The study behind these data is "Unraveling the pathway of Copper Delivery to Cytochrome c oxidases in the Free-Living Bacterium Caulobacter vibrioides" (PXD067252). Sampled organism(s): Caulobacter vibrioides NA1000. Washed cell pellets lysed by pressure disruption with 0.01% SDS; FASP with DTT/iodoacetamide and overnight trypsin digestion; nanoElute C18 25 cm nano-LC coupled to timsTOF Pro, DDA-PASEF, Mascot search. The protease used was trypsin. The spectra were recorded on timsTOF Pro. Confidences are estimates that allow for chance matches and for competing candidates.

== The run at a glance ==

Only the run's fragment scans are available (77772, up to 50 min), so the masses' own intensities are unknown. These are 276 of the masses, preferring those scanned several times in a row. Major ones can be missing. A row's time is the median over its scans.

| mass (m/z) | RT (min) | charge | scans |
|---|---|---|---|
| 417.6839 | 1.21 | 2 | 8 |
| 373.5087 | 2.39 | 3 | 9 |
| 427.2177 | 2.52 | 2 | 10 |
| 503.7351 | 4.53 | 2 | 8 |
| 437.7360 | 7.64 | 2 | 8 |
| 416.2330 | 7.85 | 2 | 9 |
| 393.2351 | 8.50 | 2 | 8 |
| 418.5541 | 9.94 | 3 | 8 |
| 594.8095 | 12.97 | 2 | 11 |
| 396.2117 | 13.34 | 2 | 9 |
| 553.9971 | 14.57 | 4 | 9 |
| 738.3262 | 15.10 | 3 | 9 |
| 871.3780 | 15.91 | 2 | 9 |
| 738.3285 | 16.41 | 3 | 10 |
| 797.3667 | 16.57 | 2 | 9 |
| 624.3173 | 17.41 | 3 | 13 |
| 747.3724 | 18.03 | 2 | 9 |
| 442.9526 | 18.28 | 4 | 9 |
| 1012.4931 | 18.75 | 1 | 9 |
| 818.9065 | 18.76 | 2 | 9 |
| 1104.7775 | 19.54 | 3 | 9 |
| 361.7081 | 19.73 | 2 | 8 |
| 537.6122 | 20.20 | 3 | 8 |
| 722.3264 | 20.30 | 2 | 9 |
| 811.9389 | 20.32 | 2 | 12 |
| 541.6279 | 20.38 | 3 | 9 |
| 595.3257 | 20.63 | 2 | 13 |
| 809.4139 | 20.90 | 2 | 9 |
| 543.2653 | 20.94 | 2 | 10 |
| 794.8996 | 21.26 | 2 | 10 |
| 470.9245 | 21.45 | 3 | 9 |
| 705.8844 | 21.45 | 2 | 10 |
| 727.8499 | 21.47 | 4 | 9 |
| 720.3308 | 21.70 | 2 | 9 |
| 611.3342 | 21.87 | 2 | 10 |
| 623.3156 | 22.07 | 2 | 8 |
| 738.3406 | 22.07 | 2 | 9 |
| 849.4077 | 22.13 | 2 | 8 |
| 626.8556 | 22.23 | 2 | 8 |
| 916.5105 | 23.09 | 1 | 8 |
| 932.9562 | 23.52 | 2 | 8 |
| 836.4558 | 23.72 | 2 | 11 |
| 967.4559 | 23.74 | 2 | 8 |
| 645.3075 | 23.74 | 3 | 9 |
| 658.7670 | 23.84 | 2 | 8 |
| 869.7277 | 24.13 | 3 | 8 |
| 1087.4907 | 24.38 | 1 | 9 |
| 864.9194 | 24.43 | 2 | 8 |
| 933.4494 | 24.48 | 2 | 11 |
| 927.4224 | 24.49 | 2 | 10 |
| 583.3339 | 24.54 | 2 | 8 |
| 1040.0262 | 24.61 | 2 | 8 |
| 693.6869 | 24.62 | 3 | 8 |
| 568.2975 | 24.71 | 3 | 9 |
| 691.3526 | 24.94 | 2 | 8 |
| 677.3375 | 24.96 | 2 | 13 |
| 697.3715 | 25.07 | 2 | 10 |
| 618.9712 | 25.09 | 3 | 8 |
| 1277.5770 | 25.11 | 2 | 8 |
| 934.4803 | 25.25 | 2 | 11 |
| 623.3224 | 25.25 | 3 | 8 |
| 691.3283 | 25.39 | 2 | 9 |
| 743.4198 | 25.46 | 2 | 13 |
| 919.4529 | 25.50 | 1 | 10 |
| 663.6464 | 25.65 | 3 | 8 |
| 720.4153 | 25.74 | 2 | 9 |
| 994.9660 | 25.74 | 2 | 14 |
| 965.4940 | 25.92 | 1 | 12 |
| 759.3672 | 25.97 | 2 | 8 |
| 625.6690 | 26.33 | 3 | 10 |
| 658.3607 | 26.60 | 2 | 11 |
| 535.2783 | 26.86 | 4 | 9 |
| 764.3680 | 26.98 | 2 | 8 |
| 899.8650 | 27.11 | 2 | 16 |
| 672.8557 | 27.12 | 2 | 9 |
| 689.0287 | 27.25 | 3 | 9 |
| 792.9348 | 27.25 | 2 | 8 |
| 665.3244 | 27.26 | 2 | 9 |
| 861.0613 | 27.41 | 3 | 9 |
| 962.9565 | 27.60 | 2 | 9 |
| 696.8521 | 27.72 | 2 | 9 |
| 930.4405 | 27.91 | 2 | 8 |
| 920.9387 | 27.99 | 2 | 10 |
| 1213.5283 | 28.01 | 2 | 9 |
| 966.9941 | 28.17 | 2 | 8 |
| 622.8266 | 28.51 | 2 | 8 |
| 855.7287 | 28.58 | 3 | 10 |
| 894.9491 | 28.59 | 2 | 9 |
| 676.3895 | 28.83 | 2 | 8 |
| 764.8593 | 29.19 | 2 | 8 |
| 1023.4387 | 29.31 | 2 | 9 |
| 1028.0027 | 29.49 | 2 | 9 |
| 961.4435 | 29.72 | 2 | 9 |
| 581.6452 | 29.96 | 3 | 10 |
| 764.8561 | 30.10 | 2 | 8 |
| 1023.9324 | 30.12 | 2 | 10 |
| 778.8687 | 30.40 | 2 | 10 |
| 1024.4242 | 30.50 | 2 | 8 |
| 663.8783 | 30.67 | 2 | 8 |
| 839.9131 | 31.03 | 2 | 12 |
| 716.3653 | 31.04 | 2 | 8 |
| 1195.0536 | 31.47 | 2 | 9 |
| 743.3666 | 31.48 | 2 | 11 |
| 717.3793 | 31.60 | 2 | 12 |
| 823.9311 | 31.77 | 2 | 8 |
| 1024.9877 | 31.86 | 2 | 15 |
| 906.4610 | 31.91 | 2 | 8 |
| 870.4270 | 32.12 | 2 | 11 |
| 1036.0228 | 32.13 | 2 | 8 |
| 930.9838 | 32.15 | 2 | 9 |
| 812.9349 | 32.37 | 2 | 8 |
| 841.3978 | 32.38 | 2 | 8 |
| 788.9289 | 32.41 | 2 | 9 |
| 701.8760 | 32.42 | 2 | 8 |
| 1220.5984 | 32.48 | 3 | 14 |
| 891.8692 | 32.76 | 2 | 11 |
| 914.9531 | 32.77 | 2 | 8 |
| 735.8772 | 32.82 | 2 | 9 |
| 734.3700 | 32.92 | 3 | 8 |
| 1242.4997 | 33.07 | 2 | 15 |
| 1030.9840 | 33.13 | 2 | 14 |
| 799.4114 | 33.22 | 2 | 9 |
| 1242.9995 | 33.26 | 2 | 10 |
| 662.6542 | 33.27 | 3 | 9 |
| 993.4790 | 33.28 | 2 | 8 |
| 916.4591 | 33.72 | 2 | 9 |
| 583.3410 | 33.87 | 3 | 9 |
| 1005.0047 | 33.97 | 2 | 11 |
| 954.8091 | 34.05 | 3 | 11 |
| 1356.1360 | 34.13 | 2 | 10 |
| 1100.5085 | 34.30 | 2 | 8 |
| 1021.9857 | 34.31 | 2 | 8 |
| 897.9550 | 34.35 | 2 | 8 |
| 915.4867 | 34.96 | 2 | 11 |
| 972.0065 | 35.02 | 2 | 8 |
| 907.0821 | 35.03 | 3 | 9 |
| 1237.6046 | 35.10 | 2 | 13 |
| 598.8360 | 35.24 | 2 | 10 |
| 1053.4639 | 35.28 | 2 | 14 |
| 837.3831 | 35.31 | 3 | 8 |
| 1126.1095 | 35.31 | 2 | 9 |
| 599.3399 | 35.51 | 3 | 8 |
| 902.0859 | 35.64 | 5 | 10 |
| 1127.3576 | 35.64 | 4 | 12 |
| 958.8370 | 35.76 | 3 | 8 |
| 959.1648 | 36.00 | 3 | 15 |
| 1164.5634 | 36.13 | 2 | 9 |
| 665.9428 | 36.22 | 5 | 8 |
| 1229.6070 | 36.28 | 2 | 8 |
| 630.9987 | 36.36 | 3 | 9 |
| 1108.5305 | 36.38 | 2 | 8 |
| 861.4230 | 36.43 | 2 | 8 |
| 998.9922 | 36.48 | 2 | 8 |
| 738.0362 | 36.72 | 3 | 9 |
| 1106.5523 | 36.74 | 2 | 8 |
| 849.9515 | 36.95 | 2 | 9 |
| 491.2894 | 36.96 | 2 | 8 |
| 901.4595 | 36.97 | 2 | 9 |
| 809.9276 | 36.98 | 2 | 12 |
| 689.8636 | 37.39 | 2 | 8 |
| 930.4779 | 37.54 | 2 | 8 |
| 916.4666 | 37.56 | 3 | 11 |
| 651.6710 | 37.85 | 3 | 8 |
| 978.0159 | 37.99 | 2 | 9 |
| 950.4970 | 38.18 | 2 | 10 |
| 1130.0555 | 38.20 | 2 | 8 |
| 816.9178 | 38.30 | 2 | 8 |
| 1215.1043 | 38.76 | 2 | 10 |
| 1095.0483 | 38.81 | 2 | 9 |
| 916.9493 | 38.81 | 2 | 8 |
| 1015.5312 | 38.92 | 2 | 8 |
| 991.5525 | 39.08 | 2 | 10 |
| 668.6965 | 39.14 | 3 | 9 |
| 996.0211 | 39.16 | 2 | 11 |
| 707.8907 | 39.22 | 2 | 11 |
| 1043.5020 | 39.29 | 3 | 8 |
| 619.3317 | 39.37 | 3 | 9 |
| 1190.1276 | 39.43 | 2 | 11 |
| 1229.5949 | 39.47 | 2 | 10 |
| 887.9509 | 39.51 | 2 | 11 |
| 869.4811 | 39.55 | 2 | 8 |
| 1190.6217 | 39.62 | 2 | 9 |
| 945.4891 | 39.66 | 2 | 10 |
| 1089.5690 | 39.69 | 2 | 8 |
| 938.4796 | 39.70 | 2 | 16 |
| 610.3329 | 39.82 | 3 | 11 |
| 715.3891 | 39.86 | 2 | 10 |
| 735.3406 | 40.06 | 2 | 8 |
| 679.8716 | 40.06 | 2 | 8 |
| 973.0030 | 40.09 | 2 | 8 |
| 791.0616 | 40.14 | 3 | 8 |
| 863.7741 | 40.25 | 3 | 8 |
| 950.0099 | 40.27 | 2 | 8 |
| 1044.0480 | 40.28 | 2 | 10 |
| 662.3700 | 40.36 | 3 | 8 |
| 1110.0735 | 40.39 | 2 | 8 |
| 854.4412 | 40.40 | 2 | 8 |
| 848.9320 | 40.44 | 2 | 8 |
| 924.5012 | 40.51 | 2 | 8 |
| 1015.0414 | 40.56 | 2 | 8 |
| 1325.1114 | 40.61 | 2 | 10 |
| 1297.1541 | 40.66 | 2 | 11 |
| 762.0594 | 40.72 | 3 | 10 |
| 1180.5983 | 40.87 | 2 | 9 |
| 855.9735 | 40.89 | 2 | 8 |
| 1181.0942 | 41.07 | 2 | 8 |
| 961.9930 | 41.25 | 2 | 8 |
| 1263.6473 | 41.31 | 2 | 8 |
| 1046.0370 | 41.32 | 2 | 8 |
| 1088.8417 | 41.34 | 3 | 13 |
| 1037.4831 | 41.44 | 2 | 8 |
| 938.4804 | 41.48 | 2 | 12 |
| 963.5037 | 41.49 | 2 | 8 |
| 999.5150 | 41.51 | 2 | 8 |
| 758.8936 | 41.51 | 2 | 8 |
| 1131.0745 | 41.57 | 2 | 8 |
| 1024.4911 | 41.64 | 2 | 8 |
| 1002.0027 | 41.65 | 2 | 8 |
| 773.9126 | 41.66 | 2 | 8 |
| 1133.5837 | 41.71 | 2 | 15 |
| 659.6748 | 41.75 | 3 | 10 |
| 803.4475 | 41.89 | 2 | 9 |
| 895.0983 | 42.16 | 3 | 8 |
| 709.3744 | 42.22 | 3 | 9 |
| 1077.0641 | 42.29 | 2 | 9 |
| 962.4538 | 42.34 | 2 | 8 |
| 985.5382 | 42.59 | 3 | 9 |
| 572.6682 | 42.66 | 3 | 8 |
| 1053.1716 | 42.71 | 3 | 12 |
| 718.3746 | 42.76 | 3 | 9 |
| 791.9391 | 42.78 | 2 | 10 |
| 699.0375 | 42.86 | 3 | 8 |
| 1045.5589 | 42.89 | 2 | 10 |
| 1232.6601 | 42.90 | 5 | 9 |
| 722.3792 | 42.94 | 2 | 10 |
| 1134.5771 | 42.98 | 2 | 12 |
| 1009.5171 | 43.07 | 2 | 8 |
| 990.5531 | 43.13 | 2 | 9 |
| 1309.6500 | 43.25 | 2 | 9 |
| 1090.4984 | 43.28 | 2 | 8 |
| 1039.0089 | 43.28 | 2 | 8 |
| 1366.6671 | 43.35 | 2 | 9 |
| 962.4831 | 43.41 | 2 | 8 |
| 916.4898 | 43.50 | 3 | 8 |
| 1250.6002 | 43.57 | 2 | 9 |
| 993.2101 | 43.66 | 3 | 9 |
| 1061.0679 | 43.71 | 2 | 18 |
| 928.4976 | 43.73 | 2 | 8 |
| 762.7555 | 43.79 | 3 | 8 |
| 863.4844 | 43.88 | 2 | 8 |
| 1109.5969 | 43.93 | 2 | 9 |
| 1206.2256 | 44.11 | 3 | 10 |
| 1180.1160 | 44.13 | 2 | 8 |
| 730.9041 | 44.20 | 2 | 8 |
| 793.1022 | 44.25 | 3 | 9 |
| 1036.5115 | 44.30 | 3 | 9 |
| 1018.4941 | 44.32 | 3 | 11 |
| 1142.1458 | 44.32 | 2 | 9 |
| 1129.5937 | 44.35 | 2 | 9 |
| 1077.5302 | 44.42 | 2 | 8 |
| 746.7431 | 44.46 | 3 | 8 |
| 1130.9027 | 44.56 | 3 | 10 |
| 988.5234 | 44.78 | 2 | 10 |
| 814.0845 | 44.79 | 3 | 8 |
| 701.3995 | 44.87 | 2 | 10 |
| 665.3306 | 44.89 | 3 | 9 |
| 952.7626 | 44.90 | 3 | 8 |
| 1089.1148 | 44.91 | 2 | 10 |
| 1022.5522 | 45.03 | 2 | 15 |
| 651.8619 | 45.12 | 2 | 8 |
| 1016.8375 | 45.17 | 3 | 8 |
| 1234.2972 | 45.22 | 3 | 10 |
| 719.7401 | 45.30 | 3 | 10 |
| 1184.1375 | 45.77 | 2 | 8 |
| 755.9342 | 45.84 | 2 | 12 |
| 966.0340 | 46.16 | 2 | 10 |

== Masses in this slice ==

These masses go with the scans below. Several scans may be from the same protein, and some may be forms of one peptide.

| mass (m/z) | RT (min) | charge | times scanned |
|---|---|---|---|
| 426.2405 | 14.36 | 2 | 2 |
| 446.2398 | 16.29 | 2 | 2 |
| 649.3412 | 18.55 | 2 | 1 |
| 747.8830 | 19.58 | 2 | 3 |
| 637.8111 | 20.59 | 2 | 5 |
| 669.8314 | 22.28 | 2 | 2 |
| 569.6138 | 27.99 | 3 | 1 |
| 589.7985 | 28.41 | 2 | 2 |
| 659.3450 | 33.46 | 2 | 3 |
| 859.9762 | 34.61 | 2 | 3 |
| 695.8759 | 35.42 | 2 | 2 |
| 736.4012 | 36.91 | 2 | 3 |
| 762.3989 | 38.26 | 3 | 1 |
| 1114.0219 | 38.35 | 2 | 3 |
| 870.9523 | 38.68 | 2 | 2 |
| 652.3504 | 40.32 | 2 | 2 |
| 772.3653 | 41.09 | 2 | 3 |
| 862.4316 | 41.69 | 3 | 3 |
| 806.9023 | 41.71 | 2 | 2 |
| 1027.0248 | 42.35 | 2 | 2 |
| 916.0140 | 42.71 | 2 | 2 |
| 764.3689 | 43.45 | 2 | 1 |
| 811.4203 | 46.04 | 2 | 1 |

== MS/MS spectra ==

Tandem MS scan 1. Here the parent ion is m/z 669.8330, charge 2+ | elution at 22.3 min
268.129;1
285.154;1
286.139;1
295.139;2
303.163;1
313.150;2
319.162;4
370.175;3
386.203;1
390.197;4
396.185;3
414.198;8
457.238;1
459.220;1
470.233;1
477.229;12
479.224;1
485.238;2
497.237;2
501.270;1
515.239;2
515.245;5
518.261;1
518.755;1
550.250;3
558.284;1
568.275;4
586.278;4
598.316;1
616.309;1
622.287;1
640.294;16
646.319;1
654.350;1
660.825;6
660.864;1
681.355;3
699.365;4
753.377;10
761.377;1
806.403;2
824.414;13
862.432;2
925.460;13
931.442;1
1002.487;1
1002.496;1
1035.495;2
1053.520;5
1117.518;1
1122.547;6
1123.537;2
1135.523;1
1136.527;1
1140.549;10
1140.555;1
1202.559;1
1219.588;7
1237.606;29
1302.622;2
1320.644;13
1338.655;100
Identified fragments: 319.16 = y3, 390.20 = y4, 477.23 = y5, 640.29 = y6, 753.38 = y7, 824.41 = y8, 925.46 = y9, 1053.52 = y10, 1140.56 = y11, 1237.61 = y12, 286.14 = b3, 414.20 = b4, 515.25 = b5, 586.28 = b6, 699.37 = b7, 862.43 = b8, 1135.52 = b11, 459.22 = y5-H2O, 622.29 = y6-H2O, 806.40 = y8-H2O, 518.26 = y10-H2O++, 518.76 = y10-NH3++, 1122.55 = y11-H2O, 1219.59 = y12-H2O, 268.13 = b3-H2O, 396.19 = b4-H2O, 497.24 = b5-H2O, 568.28 = b6-H2O, 681.36 = b7-H2O, 931.44 = b9-H2O, 1002.49 = b10-H2O, 1117.52 = b11-H2O, 386.20 = a4, 558.28 = a6, 660.83 = prec-H2O++, 1338.66 = prec, 295.14 = int(PSQ-H2O), 313.15 = int(PSQ), 485.24 = int(PSQTA), 598.32 = int(PSQTAL), 1136.53 = b11 isotope
What it could be:
  TPSQTALYSADGK (99%)
Source protein: Xaa-pro dipeptidyl-peptidase (CCNA_02237, A0A0H3CBJ5)

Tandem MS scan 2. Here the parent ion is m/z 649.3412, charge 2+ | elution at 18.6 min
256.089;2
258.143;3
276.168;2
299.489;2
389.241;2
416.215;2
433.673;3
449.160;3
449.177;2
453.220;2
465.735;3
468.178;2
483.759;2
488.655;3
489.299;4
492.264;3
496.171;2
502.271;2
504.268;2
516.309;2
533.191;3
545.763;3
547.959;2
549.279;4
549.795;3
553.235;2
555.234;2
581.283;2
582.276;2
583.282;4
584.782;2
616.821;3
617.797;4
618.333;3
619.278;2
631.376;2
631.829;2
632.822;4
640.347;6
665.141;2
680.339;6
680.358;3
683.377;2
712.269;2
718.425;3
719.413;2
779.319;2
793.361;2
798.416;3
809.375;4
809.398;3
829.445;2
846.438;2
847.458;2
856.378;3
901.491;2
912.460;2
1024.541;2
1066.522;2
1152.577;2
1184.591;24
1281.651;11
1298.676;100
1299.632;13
Identified fragments: 489.30 = y4, 492.26 = y8++, 549.28 = y9++, 1184.59 = y10, 680.34 = b6, 809.38 = b7, 258.14 = y2-NH3, 829.45 = y7-NH3, 640.35 = prec-H2O++
What it could be:
  ISNHEVETLQK (99%)
Source protein: Flagellar FliJ protein (fliJ, B8H364)

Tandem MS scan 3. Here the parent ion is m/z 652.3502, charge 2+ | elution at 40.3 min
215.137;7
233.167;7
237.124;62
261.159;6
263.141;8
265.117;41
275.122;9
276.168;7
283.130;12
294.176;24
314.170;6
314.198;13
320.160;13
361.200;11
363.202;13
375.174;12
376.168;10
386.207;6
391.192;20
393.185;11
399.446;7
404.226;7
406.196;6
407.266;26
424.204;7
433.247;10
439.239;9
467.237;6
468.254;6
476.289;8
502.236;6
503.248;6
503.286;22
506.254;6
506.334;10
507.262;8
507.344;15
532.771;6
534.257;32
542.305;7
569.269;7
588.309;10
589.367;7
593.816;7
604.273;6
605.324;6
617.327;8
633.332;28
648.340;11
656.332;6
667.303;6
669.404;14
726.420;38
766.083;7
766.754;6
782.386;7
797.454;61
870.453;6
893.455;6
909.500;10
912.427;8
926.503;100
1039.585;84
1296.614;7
Identified fragments: 294.18 = y2, 407.27 = y3, 506.33 = y4, 669.40 = y5, 726.42 = y6, 797.45 = y7, 926.50 = y8, 1039.59 = y9, 265.12 = b2, 237.12 = a2, 233.17 = int(IF-CO), 261.16 = int(IF), 263.14 = int(YV), 314.17 = int(LEA), 320.16 = int(GYV), 406.20 = int(YLE), 433.25 = int(GYVI)
What it could be:
  TYLEAGYVIFK (99%)
Source protein: Xaa-pro dipeptidyl-peptidase (CCNA_02237, A0A0H3CBJ5)

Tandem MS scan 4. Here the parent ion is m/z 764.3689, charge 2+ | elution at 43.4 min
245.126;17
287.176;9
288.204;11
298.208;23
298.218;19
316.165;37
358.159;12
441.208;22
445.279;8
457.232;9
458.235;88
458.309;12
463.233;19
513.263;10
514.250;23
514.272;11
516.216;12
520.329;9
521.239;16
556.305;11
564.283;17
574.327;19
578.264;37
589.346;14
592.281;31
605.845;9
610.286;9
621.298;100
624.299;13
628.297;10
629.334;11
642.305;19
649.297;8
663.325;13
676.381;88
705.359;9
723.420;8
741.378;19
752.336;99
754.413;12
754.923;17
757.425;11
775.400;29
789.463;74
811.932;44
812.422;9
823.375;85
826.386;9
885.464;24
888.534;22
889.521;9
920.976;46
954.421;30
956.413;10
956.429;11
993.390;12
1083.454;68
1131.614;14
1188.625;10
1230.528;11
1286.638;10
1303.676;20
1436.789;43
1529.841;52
Identified fragments: 458.24 = y4, 621.30 = y5, 752.34 = y6, 823.38 = y7, 954.42 = y8, 1083.45 = y9, 1230.53 = y10, 298.21 = b3, 445.28 = b4, 574.33 = b5, 705.36 = b6, 441.21 = y4-NH3, 556.31 = b5-H2O, 521.24 = int(LFEM)
What it could be:
  AILFEMAMYPGER (99%)
Source protein: Xaa-pro dipeptidyl-peptidase (CCNA_02237, A0A0H3CBJ5)

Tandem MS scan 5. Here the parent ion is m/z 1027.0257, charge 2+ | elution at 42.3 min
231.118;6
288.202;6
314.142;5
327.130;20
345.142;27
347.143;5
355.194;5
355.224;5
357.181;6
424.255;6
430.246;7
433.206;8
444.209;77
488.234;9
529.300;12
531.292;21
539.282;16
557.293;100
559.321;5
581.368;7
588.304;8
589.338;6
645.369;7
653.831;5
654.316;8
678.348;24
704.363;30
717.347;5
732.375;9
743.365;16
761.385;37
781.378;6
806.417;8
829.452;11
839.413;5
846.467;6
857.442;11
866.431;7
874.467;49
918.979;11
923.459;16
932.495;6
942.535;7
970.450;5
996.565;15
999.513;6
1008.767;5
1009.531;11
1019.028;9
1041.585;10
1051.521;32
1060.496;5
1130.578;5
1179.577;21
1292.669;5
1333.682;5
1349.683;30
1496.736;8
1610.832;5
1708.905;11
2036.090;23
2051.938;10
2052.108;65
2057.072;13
Identified fragments: 288.20 = y2, 531.29 = y4, 678.35 = y5, 866.43 = y7, 923.46 = y8, 1051.52 = y9, 1179.58 = y10, 1292.67 = y11, 1349.68 = y12, 1496.74 = y13, 1708.91 = y15, 918.98 = y16++, 345.14 = b3, 444.21 = b4, 557.29 = b5, 704.36 = b6, 761.39 = b7, 874.47 = b8, 1130.58 = b10, 327.13 = b3-H2O, 539.28 = b5-H2O, 743.37 = b7-H2O, 857.44 = b8-NH3, 529.30 = a5
What it could be:
  DTQVLFGIQQGSTFENLR (99%)
Source protein: Queuine tRNA-ribosyltransferase (tgt, Q9A7Y1)

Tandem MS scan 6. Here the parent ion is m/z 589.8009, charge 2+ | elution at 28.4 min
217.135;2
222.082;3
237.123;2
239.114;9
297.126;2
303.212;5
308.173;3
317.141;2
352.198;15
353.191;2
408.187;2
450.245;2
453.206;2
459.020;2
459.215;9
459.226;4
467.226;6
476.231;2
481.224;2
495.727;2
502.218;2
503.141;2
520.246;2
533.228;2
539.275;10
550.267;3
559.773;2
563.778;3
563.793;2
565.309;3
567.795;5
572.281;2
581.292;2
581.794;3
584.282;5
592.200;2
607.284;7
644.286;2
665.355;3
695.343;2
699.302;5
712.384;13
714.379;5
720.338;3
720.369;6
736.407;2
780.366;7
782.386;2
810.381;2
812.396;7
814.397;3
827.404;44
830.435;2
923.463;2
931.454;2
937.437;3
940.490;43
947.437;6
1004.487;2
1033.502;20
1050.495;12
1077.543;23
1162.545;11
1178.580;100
Identified fragments: 303.21 = y2, 565.31 = y4, 712.38 = y5, 827.40 = y6, 940.49 = y7, 1077.54 = y8, 539.28 = y8++, 239.11 = b2, 352.20 = b3, 467.23 = b4, 695.34 = y5-NH3, 810.38 = y6-NH3, 923.46 = y7-NH3, 581.29 = prec-NH3++
What it could be:
  THLDFFDRK (99%)
Source protein: Xaa-pro dipeptidyl-peptidase (CCNA_02237, A0A0H3CBJ5)

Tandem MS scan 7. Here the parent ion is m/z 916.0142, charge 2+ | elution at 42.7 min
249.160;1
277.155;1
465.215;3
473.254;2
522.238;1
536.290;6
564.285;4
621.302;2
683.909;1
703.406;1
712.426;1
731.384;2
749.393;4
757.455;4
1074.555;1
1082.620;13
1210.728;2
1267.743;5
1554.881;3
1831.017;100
Identified fragments: 757.46 = y7, 1082.62 = y10, 1210.73 = y11, 1267.74 = y12, 683.91 = y13++, 712.43 = y14++, 1554.88 = y15, 277.16 = b2, 465.22 = b4, 564.29 = b5, 621.30 = b6, 749.39 = b7, 1074.56 = b10, 703.41 = y14-H2O++, 731.38 = b7-H2O, 249.16 = a2, 536.29 = a5, 1831.02 = prec
What it could be:
  YLMGVGKPIDLVEAVAR (90%)
Source protein: Queuine tRNA-ribosyltransferase (tgt, Q9A7Y1)

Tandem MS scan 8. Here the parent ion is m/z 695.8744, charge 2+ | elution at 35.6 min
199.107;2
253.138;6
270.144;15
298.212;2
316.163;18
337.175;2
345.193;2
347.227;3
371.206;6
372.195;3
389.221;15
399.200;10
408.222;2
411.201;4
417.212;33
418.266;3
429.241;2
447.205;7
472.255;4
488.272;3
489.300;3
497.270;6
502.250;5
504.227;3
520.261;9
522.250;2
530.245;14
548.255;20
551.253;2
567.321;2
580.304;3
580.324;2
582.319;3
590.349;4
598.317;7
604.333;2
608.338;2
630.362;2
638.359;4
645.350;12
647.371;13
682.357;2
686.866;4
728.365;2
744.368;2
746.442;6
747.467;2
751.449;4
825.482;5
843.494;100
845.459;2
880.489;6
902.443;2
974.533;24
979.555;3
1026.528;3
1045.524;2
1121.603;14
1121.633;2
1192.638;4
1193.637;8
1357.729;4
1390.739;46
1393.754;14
Identified fragments: 347.23 = y3, 418.27 = y4, 489.30 = y5, 590.35 = y6, 647.37 = y7, 746.44 = y8, 843.49 = y9, 974.53 = y10, 1121.60 = y11, 1192.64 = y12, 645.35 = y13++, 199.11 = b2, 270.14 = b3, 417.21 = b4, 548.26 = b5, 744.37 = b7, 902.44 = b9, 825.48 = y9-H2O, 399.20 = b4-H2O, 530.25 = b5-H2O, 520.26 = a5, 686.87 = prec-H2O++, 1390.74 = prec, 316.16 = int(PAF), 447.21 = int(PAFM), 497.27 = int(PVGTAA)
What it could be:
  TPAFMPVGTAATVK (99%)
Source protein: Queuine tRNA-ribosyltransferase (tgt, Q9A7Y1)

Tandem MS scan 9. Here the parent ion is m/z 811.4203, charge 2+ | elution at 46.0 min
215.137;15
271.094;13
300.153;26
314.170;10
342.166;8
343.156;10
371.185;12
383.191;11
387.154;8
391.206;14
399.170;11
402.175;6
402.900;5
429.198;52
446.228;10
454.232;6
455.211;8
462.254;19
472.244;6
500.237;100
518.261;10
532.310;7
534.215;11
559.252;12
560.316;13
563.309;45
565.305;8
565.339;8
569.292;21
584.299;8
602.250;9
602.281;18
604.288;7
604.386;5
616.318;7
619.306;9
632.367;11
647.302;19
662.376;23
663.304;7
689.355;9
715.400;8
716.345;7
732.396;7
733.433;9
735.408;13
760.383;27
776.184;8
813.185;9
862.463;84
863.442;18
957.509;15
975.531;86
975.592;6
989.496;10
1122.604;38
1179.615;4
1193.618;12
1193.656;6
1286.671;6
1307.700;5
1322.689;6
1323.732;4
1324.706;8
Identified fragments: 462.25 = y4, 563.31 = y5, 662.38 = y6, 862.46 = y8, 975.53 = y9, 1122.60 = y10, 1193.66 = y11, 1322.69 = y12, 300.15 = b3, 429.20 = b4, 500.24 = b5, 647.30 = b6, 760.38 = b7, 715.40 = y7-H2O, 957.51 = y9-H2O, 619.31 = a6, 732.40 = a7, 314.17 = int(ALE)
What it could be:
  DALEAFIEAVTDSLK (99%)
Source protein: DNA-binding protein HU (hup, B8GX11)

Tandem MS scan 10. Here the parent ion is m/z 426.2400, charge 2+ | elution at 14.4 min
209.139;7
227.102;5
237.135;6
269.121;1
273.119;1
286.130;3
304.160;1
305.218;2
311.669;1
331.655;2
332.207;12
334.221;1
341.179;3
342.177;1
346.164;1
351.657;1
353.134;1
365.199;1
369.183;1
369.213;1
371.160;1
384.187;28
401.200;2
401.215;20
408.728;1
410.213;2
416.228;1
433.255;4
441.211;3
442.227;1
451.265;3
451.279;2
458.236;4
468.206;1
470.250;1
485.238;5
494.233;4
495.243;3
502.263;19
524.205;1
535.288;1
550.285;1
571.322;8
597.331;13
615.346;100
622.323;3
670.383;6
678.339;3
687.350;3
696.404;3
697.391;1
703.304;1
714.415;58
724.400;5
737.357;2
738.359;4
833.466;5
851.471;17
Identified fragments: 304.16 = y2, 401.22 = y3, 502.26 = y4, 615.35 = y5, 714.42 = y6, 237.14 = b2, 451.27 = b4, 384.19 = y3-NH3, 485.24 = y4-NH3, 597.33 = y5-H2O, 696.40 = y6-H2O, 697.39 = y6-NH3, 332.21 = b3-H2O, 433.26 = b4-H2O, 209.14 = a2, 851.47 = prec, 227.10 = int(PE)
What it could be:
  HVLTPER (99%)
Source protein: Queuine tRNA-ribosyltransferase (tgt, Q9A7Y1)

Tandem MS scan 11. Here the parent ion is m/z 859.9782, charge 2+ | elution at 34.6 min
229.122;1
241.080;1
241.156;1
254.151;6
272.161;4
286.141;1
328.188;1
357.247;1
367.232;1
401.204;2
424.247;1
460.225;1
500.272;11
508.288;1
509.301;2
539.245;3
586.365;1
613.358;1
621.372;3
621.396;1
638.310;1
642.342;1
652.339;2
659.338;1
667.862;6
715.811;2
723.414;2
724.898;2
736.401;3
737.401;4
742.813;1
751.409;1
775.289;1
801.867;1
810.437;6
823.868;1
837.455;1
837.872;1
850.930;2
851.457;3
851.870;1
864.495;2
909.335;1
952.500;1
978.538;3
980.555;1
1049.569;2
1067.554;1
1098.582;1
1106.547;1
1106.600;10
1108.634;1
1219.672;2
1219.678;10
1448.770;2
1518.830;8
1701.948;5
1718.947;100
Identified fragments: 508.29 = y4, 621.37 = y5, 736.40 = y6, 864.50 = y7, 978.54 = y8, 1049.57 = y9, 1106.60 = y10, 1219.68 = y11, 667.86 = y12++, 1518.83 = y14, 810.44 = y15++, 272.16 = b3, 500.27 = b5, 613.36 = b6, 1098.58 = b11, 737.40 = b14++, 659.34 = y12-NH3++, 751.41 = y14-NH3++, 254.15 = b3-H2O, 367.23 = b4-H2O, 837.46 = b9-H2O, 851.46 = prec-NH3++, 1718.95 = prec, 286.14 = int(DLG), 401.20 = int(TALD)
What it could be:
  VTALDLGANKDIYVAR (99%)
Source protein: Xaa-pro dipeptidyl-peptidase (CCNA_02237, A0A0H3CBJ5)

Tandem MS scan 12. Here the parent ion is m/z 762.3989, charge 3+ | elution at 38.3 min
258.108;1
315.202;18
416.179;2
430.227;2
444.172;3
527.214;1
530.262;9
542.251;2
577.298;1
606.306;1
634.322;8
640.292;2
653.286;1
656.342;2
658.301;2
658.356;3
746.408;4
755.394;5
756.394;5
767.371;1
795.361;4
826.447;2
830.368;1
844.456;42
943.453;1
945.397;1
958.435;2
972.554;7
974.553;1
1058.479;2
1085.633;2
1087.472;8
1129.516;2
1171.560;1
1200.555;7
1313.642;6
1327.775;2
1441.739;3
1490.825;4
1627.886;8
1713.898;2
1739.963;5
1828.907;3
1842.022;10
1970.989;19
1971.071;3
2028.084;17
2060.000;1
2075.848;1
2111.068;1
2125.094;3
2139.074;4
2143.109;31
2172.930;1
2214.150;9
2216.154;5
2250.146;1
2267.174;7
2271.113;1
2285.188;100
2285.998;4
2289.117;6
Identified fragments: 315.20 = y3, 430.23 = y4, 577.30 = y5, 634.32 = y6, 844.46 = y8, 972.55 = y9, 1085.63 = y10, 1327.78 = y12, 1490.83 = y13, 1627.89 = y14, 1842.02 = y16, 1971.07 = y17, 2028.08 = y18, 2143.11 = y19, 2214.15 = y20, 258.11 = b3, 444.17 = b5, 658.30 = b7, 795.36 = b8, 958.44 = b9, 1087.47 = b10, 1200.56 = b11, 1313.64 = b12, 1441.74 = b13, 826.45 = b15++, 1970.99 = b18, 2139.07 = b20, 2125.09 = y19-H2O, 527.21 = b6-H2O, 640.29 = b7-H2O, 416.18 = a5, 767.37 = a8, 756.39 = prec-H2O+++, 2285.19 = prec, 530.26 = int(PIGFD)
What it could be:
  AADGETLHYEILKPIGFDPAK (99%)
Source protein: Xaa-pro dipeptidyl-peptidase (CCNA_02237, A0A0H3CBJ5)

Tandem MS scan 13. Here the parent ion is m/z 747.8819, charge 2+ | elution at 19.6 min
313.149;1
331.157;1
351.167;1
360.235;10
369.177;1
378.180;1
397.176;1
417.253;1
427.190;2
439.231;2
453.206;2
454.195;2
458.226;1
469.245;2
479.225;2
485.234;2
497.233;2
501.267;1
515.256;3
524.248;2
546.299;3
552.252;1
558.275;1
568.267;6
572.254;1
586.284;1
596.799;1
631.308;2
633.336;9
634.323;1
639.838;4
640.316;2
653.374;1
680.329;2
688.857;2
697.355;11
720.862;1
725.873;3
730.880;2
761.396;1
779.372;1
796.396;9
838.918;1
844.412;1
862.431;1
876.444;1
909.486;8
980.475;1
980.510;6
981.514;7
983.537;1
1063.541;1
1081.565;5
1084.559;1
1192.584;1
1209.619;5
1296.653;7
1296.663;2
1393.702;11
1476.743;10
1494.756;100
Against scan 1, the neutral mass is about 156.10 Da heavier. The peaks in common include scan 1's b5, b6 and b8. Shifted by that mass: that scan's y4 to 546.30 (y5 here), y5 to 633.34 (y6 here), y6 to 796.40 (y7 here), y7 to 909.49 (y8 here), y8 to 980.51 (y9 here).
Identified fragments: 360.24 = y3, 546.30 = y5, 633.34 = y6, 796.40 = y7, 909.49 = y8, 980.51 = y9, 1081.57 = y10, 1209.62 = y11, 1296.65 = y12, 1393.70 = y13, 697.36 = y13++, 515.26 = b5, 586.28 = b6, 862.43 = b8, 779.37 = y7-NH3, 1063.54 = y10-H2O, 1192.58 = y11-NH3, 596.80 = y11-NH3++, 640.32 = y12-NH3++, 397.18 = b4-NH3, 497.23 = b5-H2O, 568.27 = b6-H2O, 844.41 = b8-H2O, 1494.76 = prec, 313.15 = int(PSQ), 485.23 = int(PSQTA), 981.51 = y9 isotope
What it could be:
  TPSQTALYSADGKR (99%)
Source protein: Xaa-pro dipeptidyl-peptidase (CCNA_02237, A0A0H3CBJ5)

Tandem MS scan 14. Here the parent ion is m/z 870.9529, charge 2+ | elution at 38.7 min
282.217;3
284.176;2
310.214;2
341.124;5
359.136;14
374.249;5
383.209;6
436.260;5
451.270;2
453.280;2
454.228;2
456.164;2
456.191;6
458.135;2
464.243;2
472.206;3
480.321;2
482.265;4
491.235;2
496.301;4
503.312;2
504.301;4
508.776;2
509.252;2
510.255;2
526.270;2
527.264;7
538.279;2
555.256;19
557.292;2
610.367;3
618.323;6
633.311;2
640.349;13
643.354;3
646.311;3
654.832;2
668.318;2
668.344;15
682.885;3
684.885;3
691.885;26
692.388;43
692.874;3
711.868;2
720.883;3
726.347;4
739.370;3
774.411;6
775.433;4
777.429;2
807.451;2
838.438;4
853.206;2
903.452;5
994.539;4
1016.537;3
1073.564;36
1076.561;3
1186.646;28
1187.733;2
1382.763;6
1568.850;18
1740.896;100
Identified fragments: 374.25 = y3, 618.32 = y5, 774.41 = y7, 903.45 = y8, 1016.54 = y9, 508.78 = y9++, 1073.56 = y10, 1186.65 = y11, 643.35 = y12++, 1382.76 = y13, 691.89 = y13++, 1568.85 = y14, 359.14 = b3, 456.19 = b4, 555.26 = b5, 668.34 = b6, 838.44 = b8, 682.89 = y13-H2O++, 341.12 = b3-H2O, 527.26 = a5, 640.35 = a6, 1740.90 = prec, 310.21 = int(PVI), 383.21 = int(WPV), 480.32 = int(PVIGL), 692.39 = y13++ isotope
What it could be:
  GDWPVIGLEGVDEARK (99%)
Source protein: Xaa-pro dipeptidyl-peptidase (CCNA_02237, A0A0H3CBJ5)

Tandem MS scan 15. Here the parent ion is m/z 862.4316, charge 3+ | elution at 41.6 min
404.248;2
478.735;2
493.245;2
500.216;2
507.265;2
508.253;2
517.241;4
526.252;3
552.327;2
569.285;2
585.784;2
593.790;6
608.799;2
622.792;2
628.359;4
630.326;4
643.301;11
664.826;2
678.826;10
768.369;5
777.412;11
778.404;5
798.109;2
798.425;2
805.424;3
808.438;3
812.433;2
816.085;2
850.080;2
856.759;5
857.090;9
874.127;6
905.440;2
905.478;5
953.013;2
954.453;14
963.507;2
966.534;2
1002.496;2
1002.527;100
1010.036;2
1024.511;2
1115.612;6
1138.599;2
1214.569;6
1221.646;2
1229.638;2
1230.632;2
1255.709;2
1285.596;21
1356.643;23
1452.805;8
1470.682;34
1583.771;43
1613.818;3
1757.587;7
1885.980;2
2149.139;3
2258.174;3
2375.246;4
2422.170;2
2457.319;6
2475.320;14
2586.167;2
Identified fragments: 404.25 = y4, 777.41 = y7, 905.48 = y8, 1002.53 = y9, 1115.61 = y10, 1229.64 = y11, 508.25 = b5, 768.37 = b7, 954.45 = b8, 526.25 = b9++, 1214.57 = b10, 1285.60 = b11, 643.30 = b11++, 1356.64 = b12, 678.83 = b12++, 1470.68 = b13, 1583.77 = b14, 493.25 = y9-NH3++, 1613.82 = y15-H2O, 517.24 = b9-H2O++, 2422.17 = b22-NH3, 856.76 = prec-NH3+++, 630.33 = int(PYAANL), 857.09 = prec-NH3+++ isotope, 1230.63 = y11 isotope
What it could be:
  LAEGHPYWPYAANLPQPEFGSLK (99%)
Source protein: Xaa-pro dipeptidyl-peptidase (CCNA_02237, A0A0H3CBJ5)

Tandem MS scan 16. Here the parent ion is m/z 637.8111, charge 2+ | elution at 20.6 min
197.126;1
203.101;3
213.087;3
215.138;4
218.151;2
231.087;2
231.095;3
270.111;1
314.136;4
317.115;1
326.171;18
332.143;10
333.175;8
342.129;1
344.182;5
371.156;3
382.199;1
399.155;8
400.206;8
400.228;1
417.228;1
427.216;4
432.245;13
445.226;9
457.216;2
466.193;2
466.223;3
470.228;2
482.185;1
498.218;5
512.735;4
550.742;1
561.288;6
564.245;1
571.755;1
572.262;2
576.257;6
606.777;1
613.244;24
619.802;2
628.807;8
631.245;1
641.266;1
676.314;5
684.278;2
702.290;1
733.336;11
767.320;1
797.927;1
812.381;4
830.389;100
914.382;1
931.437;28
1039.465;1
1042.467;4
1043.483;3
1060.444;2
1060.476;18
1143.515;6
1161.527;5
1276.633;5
Identified fragments: 218.15 = y2, 333.18 = y3, 432.25 = y4, 561.29 = y5, 676.31 = y6, 733.34 = y7, 830.39 = y8, 931.44 = y9, 466.22 = y9++, 1060.48 = y10, 1161.53 = y11, 215.14 = b2, 344.18 = b3, 445.23 = b4, 812.38 = y8-H2O, 457.22 = y9-H2O++, 1042.47 = y10-H2O, 1143.52 = y11-H2O, 572.26 = y11-H2O++, 197.13 = b2-H2O, 326.17 = b3-H2O, 427.22 = b4-H2O, 1039.47 = b10-H2O, 628.81 = prec-H2O++, 203.10 = int(TE-CO), 213.09 = int(TE-H2O), 231.10 = int(TE), 314.14 = int(TET-H2O), 332.14 = int(TET), 371.16 = int(TPGD), 498.22 = int(PGDEV), 613.24 = int(PGDEVD)
What it could be:
  LTETPGDEVDAK (99%)
Source protein: Xaa-pro dipeptidyl-peptidase (CCNA_02237, A0A0H3CBJ5)

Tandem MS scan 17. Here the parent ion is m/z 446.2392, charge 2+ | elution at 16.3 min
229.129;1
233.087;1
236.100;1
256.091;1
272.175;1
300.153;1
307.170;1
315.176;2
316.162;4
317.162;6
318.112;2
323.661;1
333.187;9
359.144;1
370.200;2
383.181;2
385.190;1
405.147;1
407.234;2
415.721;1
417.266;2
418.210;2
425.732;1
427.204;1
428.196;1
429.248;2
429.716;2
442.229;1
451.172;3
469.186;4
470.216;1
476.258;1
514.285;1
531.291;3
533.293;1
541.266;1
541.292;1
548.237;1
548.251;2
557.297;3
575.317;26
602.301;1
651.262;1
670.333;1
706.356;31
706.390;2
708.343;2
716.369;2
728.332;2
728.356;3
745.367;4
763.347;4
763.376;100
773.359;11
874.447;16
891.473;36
Identified fragments: 333.19 = y3, 575.32 = y5, 706.36 = y6, 763.38 = y7, 317.16 = b3, 323.66 = b6++, 229.13 = y2-NH3, 315.18 = y3-H2O, 316.16 = y3-NH3, 429.25 = y4-NH3, 557.30 = y5-H2O, 745.37 = y7-H2O, 428.20 = b4-H2O, 891.47 = prec, 318.11 = int(GME)
What it could be:
  KGMELSAR (99%)
Source protein: Queuine tRNA-ribosyltransferase (tgt, Q9A7Y1)

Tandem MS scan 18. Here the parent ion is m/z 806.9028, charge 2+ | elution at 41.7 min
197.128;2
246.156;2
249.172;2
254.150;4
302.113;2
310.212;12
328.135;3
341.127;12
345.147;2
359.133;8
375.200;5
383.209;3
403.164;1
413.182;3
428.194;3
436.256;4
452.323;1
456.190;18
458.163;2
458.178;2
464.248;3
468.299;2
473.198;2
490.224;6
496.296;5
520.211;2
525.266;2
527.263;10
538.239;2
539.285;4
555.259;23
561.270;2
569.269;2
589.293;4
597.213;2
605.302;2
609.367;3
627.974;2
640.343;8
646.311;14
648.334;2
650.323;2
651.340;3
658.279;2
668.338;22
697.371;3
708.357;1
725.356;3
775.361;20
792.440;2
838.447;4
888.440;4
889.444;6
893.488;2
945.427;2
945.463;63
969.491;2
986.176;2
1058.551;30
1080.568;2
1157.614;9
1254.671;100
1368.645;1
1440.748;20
Compared with scan 14, the neutral mass is about 128.10 Da lighter. The peaks in common include scan 14's b3, b4, b5, b6 and b8. Moved by the same mass: that scan's y3 to 246.16 (y2 here), y5 to 490.22 (y4 here), y7 to 646.31 (y6 here), y8 to 775.36 (y7 here), y9 to 888.44 (y8 here).
Identified fragments: 246.16 = y2, 375.20 = y3, 490.22 = y4, 589.29 = y5, 646.31 = y6, 775.36 = y7, 888.44 = y8, 945.46 = y9, 1058.55 = y10, 1157.61 = y11, 1254.67 = y12, 1440.75 = y13, 359.13 = b3, 456.19 = b4, 555.26 = b5, 668.34 = b6, 725.36 = b7, 838.45 = b8, 473.20 = y4-NH3, 341.13 = b3-H2O, 650.32 = b6-H2O, 428.19 = a4, 527.26 = a5, 640.34 = a6, 697.37 = a7, 197.13 = int(PV), 302.11 = int(DW), 310.21 = int(PVI), 383.21 = int(WPV)
What it could be:
  GDWPVIGLEGVDEAR (99%)
Source protein: Xaa-pro dipeptidyl-peptidase (CCNA_02237, A0A0H3CBJ5)

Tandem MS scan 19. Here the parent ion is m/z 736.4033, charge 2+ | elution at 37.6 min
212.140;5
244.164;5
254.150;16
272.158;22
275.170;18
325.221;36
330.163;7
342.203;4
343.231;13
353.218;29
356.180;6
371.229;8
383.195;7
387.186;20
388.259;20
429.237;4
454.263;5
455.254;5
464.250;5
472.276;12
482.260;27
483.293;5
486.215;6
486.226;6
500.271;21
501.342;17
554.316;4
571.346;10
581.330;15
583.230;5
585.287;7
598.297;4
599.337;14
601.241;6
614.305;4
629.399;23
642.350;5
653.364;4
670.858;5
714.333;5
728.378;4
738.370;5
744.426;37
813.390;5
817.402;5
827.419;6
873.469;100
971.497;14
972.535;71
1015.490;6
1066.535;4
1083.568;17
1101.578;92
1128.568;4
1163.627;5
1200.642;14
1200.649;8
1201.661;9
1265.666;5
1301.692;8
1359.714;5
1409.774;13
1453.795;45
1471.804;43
Identified fragments: 275.17 = y3, 388.26 = y4, 501.34 = y5, 629.40 = y6, 744.43 = y7, 873.47 = y8, 972.54 = y9, 1101.58 = y10, 1200.65 = y11, 1301.69 = y12, 272.16 = b3, 371.23 = b4, 500.27 = b5, 599.34 = b6, 728.38 = b7, 1083.57 = y10-H2O, 642.35 = y12-H2O++, 670.86 = y13-H2O++, 254.15 = b3-H2O, 353.22 = b4-H2O, 482.26 = b5-H2O, 581.33 = b6-H2O, 1066.54 = b10-H2O, 244.16 = a3, 343.23 = a4, 472.28 = a5, 571.35 = a6, 1471.80 = prec, 330.16 = int(TVE), 387.19 = int(GTVE), 429.24 = int(TVEV), 1201.66 = y11 isotope
What it could be:
  LGTVEVEDQLLGAK (99%)
Source protein: Xaa-pro dipeptidyl-peptidase (CCNA_02237, A0A0H3CBJ5)

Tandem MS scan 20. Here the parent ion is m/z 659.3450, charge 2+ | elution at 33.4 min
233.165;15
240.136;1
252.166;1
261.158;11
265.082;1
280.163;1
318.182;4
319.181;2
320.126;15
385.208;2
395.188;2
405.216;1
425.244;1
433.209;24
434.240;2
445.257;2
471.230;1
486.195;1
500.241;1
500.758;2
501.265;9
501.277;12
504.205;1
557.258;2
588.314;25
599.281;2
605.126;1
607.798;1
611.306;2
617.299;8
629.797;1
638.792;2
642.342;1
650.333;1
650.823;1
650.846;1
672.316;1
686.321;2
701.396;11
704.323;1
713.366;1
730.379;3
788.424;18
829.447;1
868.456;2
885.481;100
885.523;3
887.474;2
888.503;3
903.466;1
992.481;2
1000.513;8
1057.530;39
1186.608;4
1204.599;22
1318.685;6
Identified fragments: 501.28 = y5, 588.31 = y6, 701.40 = y7, 788.42 = y8, 885.48 = y9, 1000.51 = y10, 500.76 = y10++, 1057.53 = y11, 1204.60 = y12, 261.16 = b2, 318.18 = b3, 433.21 = b4, 617.30 = b6, 730.38 = b7, 868.46 = y9-NH3, 434.24 = y9-H2O++, 599.28 = b6-H2O, 233.17 = a2, 405.22 = a4, 320.13 = int(FGD), 385.21 = int(PSLS)
What it could be:
  IFGDPSLSGPTAR (99%)
Source protein: Xaa-pro dipeptidyl-peptidase (CCNA_02237, A0A0H3CBJ5)

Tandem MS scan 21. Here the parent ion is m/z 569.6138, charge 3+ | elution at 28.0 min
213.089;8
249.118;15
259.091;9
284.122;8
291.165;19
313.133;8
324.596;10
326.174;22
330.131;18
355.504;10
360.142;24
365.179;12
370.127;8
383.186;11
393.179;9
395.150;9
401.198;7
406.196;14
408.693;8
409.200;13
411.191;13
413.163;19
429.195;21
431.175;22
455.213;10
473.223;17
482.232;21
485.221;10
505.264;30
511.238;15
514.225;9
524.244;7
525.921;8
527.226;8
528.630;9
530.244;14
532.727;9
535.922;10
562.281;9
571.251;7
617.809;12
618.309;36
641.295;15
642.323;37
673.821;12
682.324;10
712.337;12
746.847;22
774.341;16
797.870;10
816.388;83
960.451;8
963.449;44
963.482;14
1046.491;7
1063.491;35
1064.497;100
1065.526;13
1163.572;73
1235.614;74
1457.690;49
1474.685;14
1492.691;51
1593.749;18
Identified fragments: 291.17 = y3, 406.20 = y4, 505.26 = y5, 642.32 = y6, 365.18 = y7++, 816.39 = y8, 408.69 = y8++, 963.45 = y9, 482.23 = y9++, 1064.50 = y10, 1163.57 = y11, 617.81 = y12++, 682.32 = y13++, 1492.69 = y14, 746.85 = y14++, 1593.75 = y15, 473.22 = b4, 1065.53 = b10, 712.34 = y7-NH3, 1046.49 = y10-H2O, 524.24 = y10-NH3++, 673.82 = y13-NH3++, 1474.69 = y14-H2O, 326.17 = b3-H2O, 455.21 = b4-H2O, 960.45 = b9-H2O, 259.09 = int(EE), 330.13 = int(EEA), 360.14 = int(TEE), 429.20 = int(EEAV), 431.18 = int(TEEA)
What it could be:
  LTEEAVTFSSHVDGSK (99%)
Source protein: Queuine tRNA-ribosyltransferase (tgt, Q9A7Y1)

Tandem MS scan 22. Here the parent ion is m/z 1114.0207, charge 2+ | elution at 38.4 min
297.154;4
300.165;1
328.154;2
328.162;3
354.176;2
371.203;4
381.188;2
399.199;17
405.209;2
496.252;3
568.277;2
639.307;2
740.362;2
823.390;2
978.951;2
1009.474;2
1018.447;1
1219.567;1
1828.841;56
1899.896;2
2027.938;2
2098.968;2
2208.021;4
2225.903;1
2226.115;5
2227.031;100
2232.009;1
Identified fragments: 405.21 = y3, 568.28 = y4, 639.31 = y5, 740.36 = y6, 1018.45 = y8, 1828.84 = y15, 1899.90 = y16, 978.95 = y17++, 2027.94 = y18, 2098.97 = y19, 328.16 = b5, 399.20 = b6, 496.25 = b7, 823.39 = b10, 1009.47 = b11, 381.19 = b6-H2O, 300.17 = a5, 371.20 = a6, 2227.03 = prec, 297.15 = int(AGAP)
What it could be:
  AGAAGAPPTEWSLYDTAYTER (99%)
Source protein: Xaa-pro dipeptidyl-peptidase (CCNA_02237, A0A0H3CBJ5)

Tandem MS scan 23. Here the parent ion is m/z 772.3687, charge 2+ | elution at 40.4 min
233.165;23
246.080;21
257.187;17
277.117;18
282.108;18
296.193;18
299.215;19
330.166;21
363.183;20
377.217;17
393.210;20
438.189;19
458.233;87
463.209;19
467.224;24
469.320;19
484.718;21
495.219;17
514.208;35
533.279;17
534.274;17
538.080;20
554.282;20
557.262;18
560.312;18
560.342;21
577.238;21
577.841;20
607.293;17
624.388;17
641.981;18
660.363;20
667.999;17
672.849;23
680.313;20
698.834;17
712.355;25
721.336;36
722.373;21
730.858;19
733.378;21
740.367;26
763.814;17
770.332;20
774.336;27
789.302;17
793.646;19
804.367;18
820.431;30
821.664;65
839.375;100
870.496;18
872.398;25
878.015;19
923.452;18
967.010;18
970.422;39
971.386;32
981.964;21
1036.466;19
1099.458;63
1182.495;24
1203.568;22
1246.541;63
Relative to scan 4, this peptide measures about 16.00 Da heavier. The peaks in common include scan 4's y4. Moved by the same mass: that scan's y7 to 839.38, y8 to 970.42, y9 to 1099.46, y10 to 1246.54.
Identified fragments: 458.23 = y4, 839.38 = y7, 970.42 = y8, 1099.46 = y9, 1246.54 = y10, 680.31 = y11++, 923.45 = b8
What it could be:
  AILFEMAM[+15.9949]YPGER (99%)
Source protein: Xaa-pro dipeptidyl-peptidase (CCNA_02237, A0A0H3CBJ5)

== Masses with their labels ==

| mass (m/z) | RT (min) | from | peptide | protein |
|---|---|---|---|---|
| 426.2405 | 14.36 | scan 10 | HVLTPER | tgt |
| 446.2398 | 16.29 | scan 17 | KGMELSAR | tgt |
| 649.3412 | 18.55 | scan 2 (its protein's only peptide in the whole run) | ISNHEVETLQK | fliJ (rests on one peptide) |
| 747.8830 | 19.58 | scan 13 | TPSQTALYSADGKR | Xaa-pro dipeptidyl-peptidase (A0A0H3CBJ5) |
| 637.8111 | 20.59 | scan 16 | LTETPGDEVDAK | Xaa-pro dipeptidyl-peptidase (A0A0H3CBJ5) |
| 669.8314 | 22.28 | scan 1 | TPSQTALYSADGK | Xaa-pro dipeptidyl-peptidase (A0A0H3CBJ5) |
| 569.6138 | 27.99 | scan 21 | LTEEAVTFSSHVDGSK | tgt |
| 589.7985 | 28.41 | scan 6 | THLDFFDRK | Xaa-pro dipeptidyl-peptidase (A0A0H3CBJ5) |
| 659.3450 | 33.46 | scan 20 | IFGDPSLSGPTAR | Xaa-pro dipeptidyl-peptidase (A0A0H3CBJ5) |
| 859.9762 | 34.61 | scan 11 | VTALDLGANKDIYVAR | Xaa-pro dipeptidyl-peptidase (A0A0H3CBJ5) |
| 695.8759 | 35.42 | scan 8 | TPAFMPVGTAATVK | tgt |
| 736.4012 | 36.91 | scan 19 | LGTVEVEDQLLGAK | Xaa-pro dipeptidyl-peptidase (A0A0H3CBJ5) |
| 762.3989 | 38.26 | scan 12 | AADGETLHYEILKPIGFDPAK | Xaa-pro dipeptidyl-peptidase (A0A0H3CBJ5) |
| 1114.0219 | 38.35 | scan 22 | AGAAGAPPTEWSLYDTAYTER | Xaa-pro dipeptidyl-peptidase (A0A0H3CBJ5) |
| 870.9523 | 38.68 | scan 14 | GDWPVIGLEGVDEARK | Xaa-pro dipeptidyl-peptidase (A0A0H3CBJ5) |
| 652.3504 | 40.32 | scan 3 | TYLEAGYVIFK | Xaa-pro dipeptidyl-peptidase (A0A0H3CBJ5) |
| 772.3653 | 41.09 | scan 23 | AILFEMAM[+15.9949]YPGER | Xaa-pro dipeptidyl-peptidase (A0A0H3CBJ5) |
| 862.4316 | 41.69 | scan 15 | LAEGHPYWPYAANLPQPEFGSLK | Xaa-pro dipeptidyl-peptidase (A0A0H3CBJ5) |
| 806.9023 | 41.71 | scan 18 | GDWPVIGLEGVDEAR | Xaa-pro dipeptidyl-peptidase (A0A0H3CBJ5) |
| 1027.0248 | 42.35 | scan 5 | DTQVLFGIQQGSTFENLR | tgt |
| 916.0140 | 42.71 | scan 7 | YLMGVGKPIDLVEAVAR | tgt |
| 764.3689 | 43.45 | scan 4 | AILFEMAMYPGER | Xaa-pro dipeptidyl-peptidase (A0A0H3CBJ5) |
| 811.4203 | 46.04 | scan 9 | DALEAFIEAVTDSLK | hup |

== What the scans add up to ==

- Scans 1, 3, 4, 6, 11, 12, 13, 14, 15, 16, 18, 19, 20, 22 and 23: 14 peptides of Xaa-pro dipeptidyl-peptidase (CCNA_02237, A0A0H3CBJ5). These scans cover residues 29-41, 144-155, 272-287, 375-390, 447-460, 469-512, 540-550, 571-584, 622-642, 698-710 and 726-734 of its 738 residues.
- Scans 5, 7, 8, 10, 17 and 21: 6 peptides of Queuine tRNA-ribosyltransferase (tgt, Q9A7Y1). These scans cover residues 29-42, 107-129, 161-168, 181-198 and 245-261 of its 371 residues.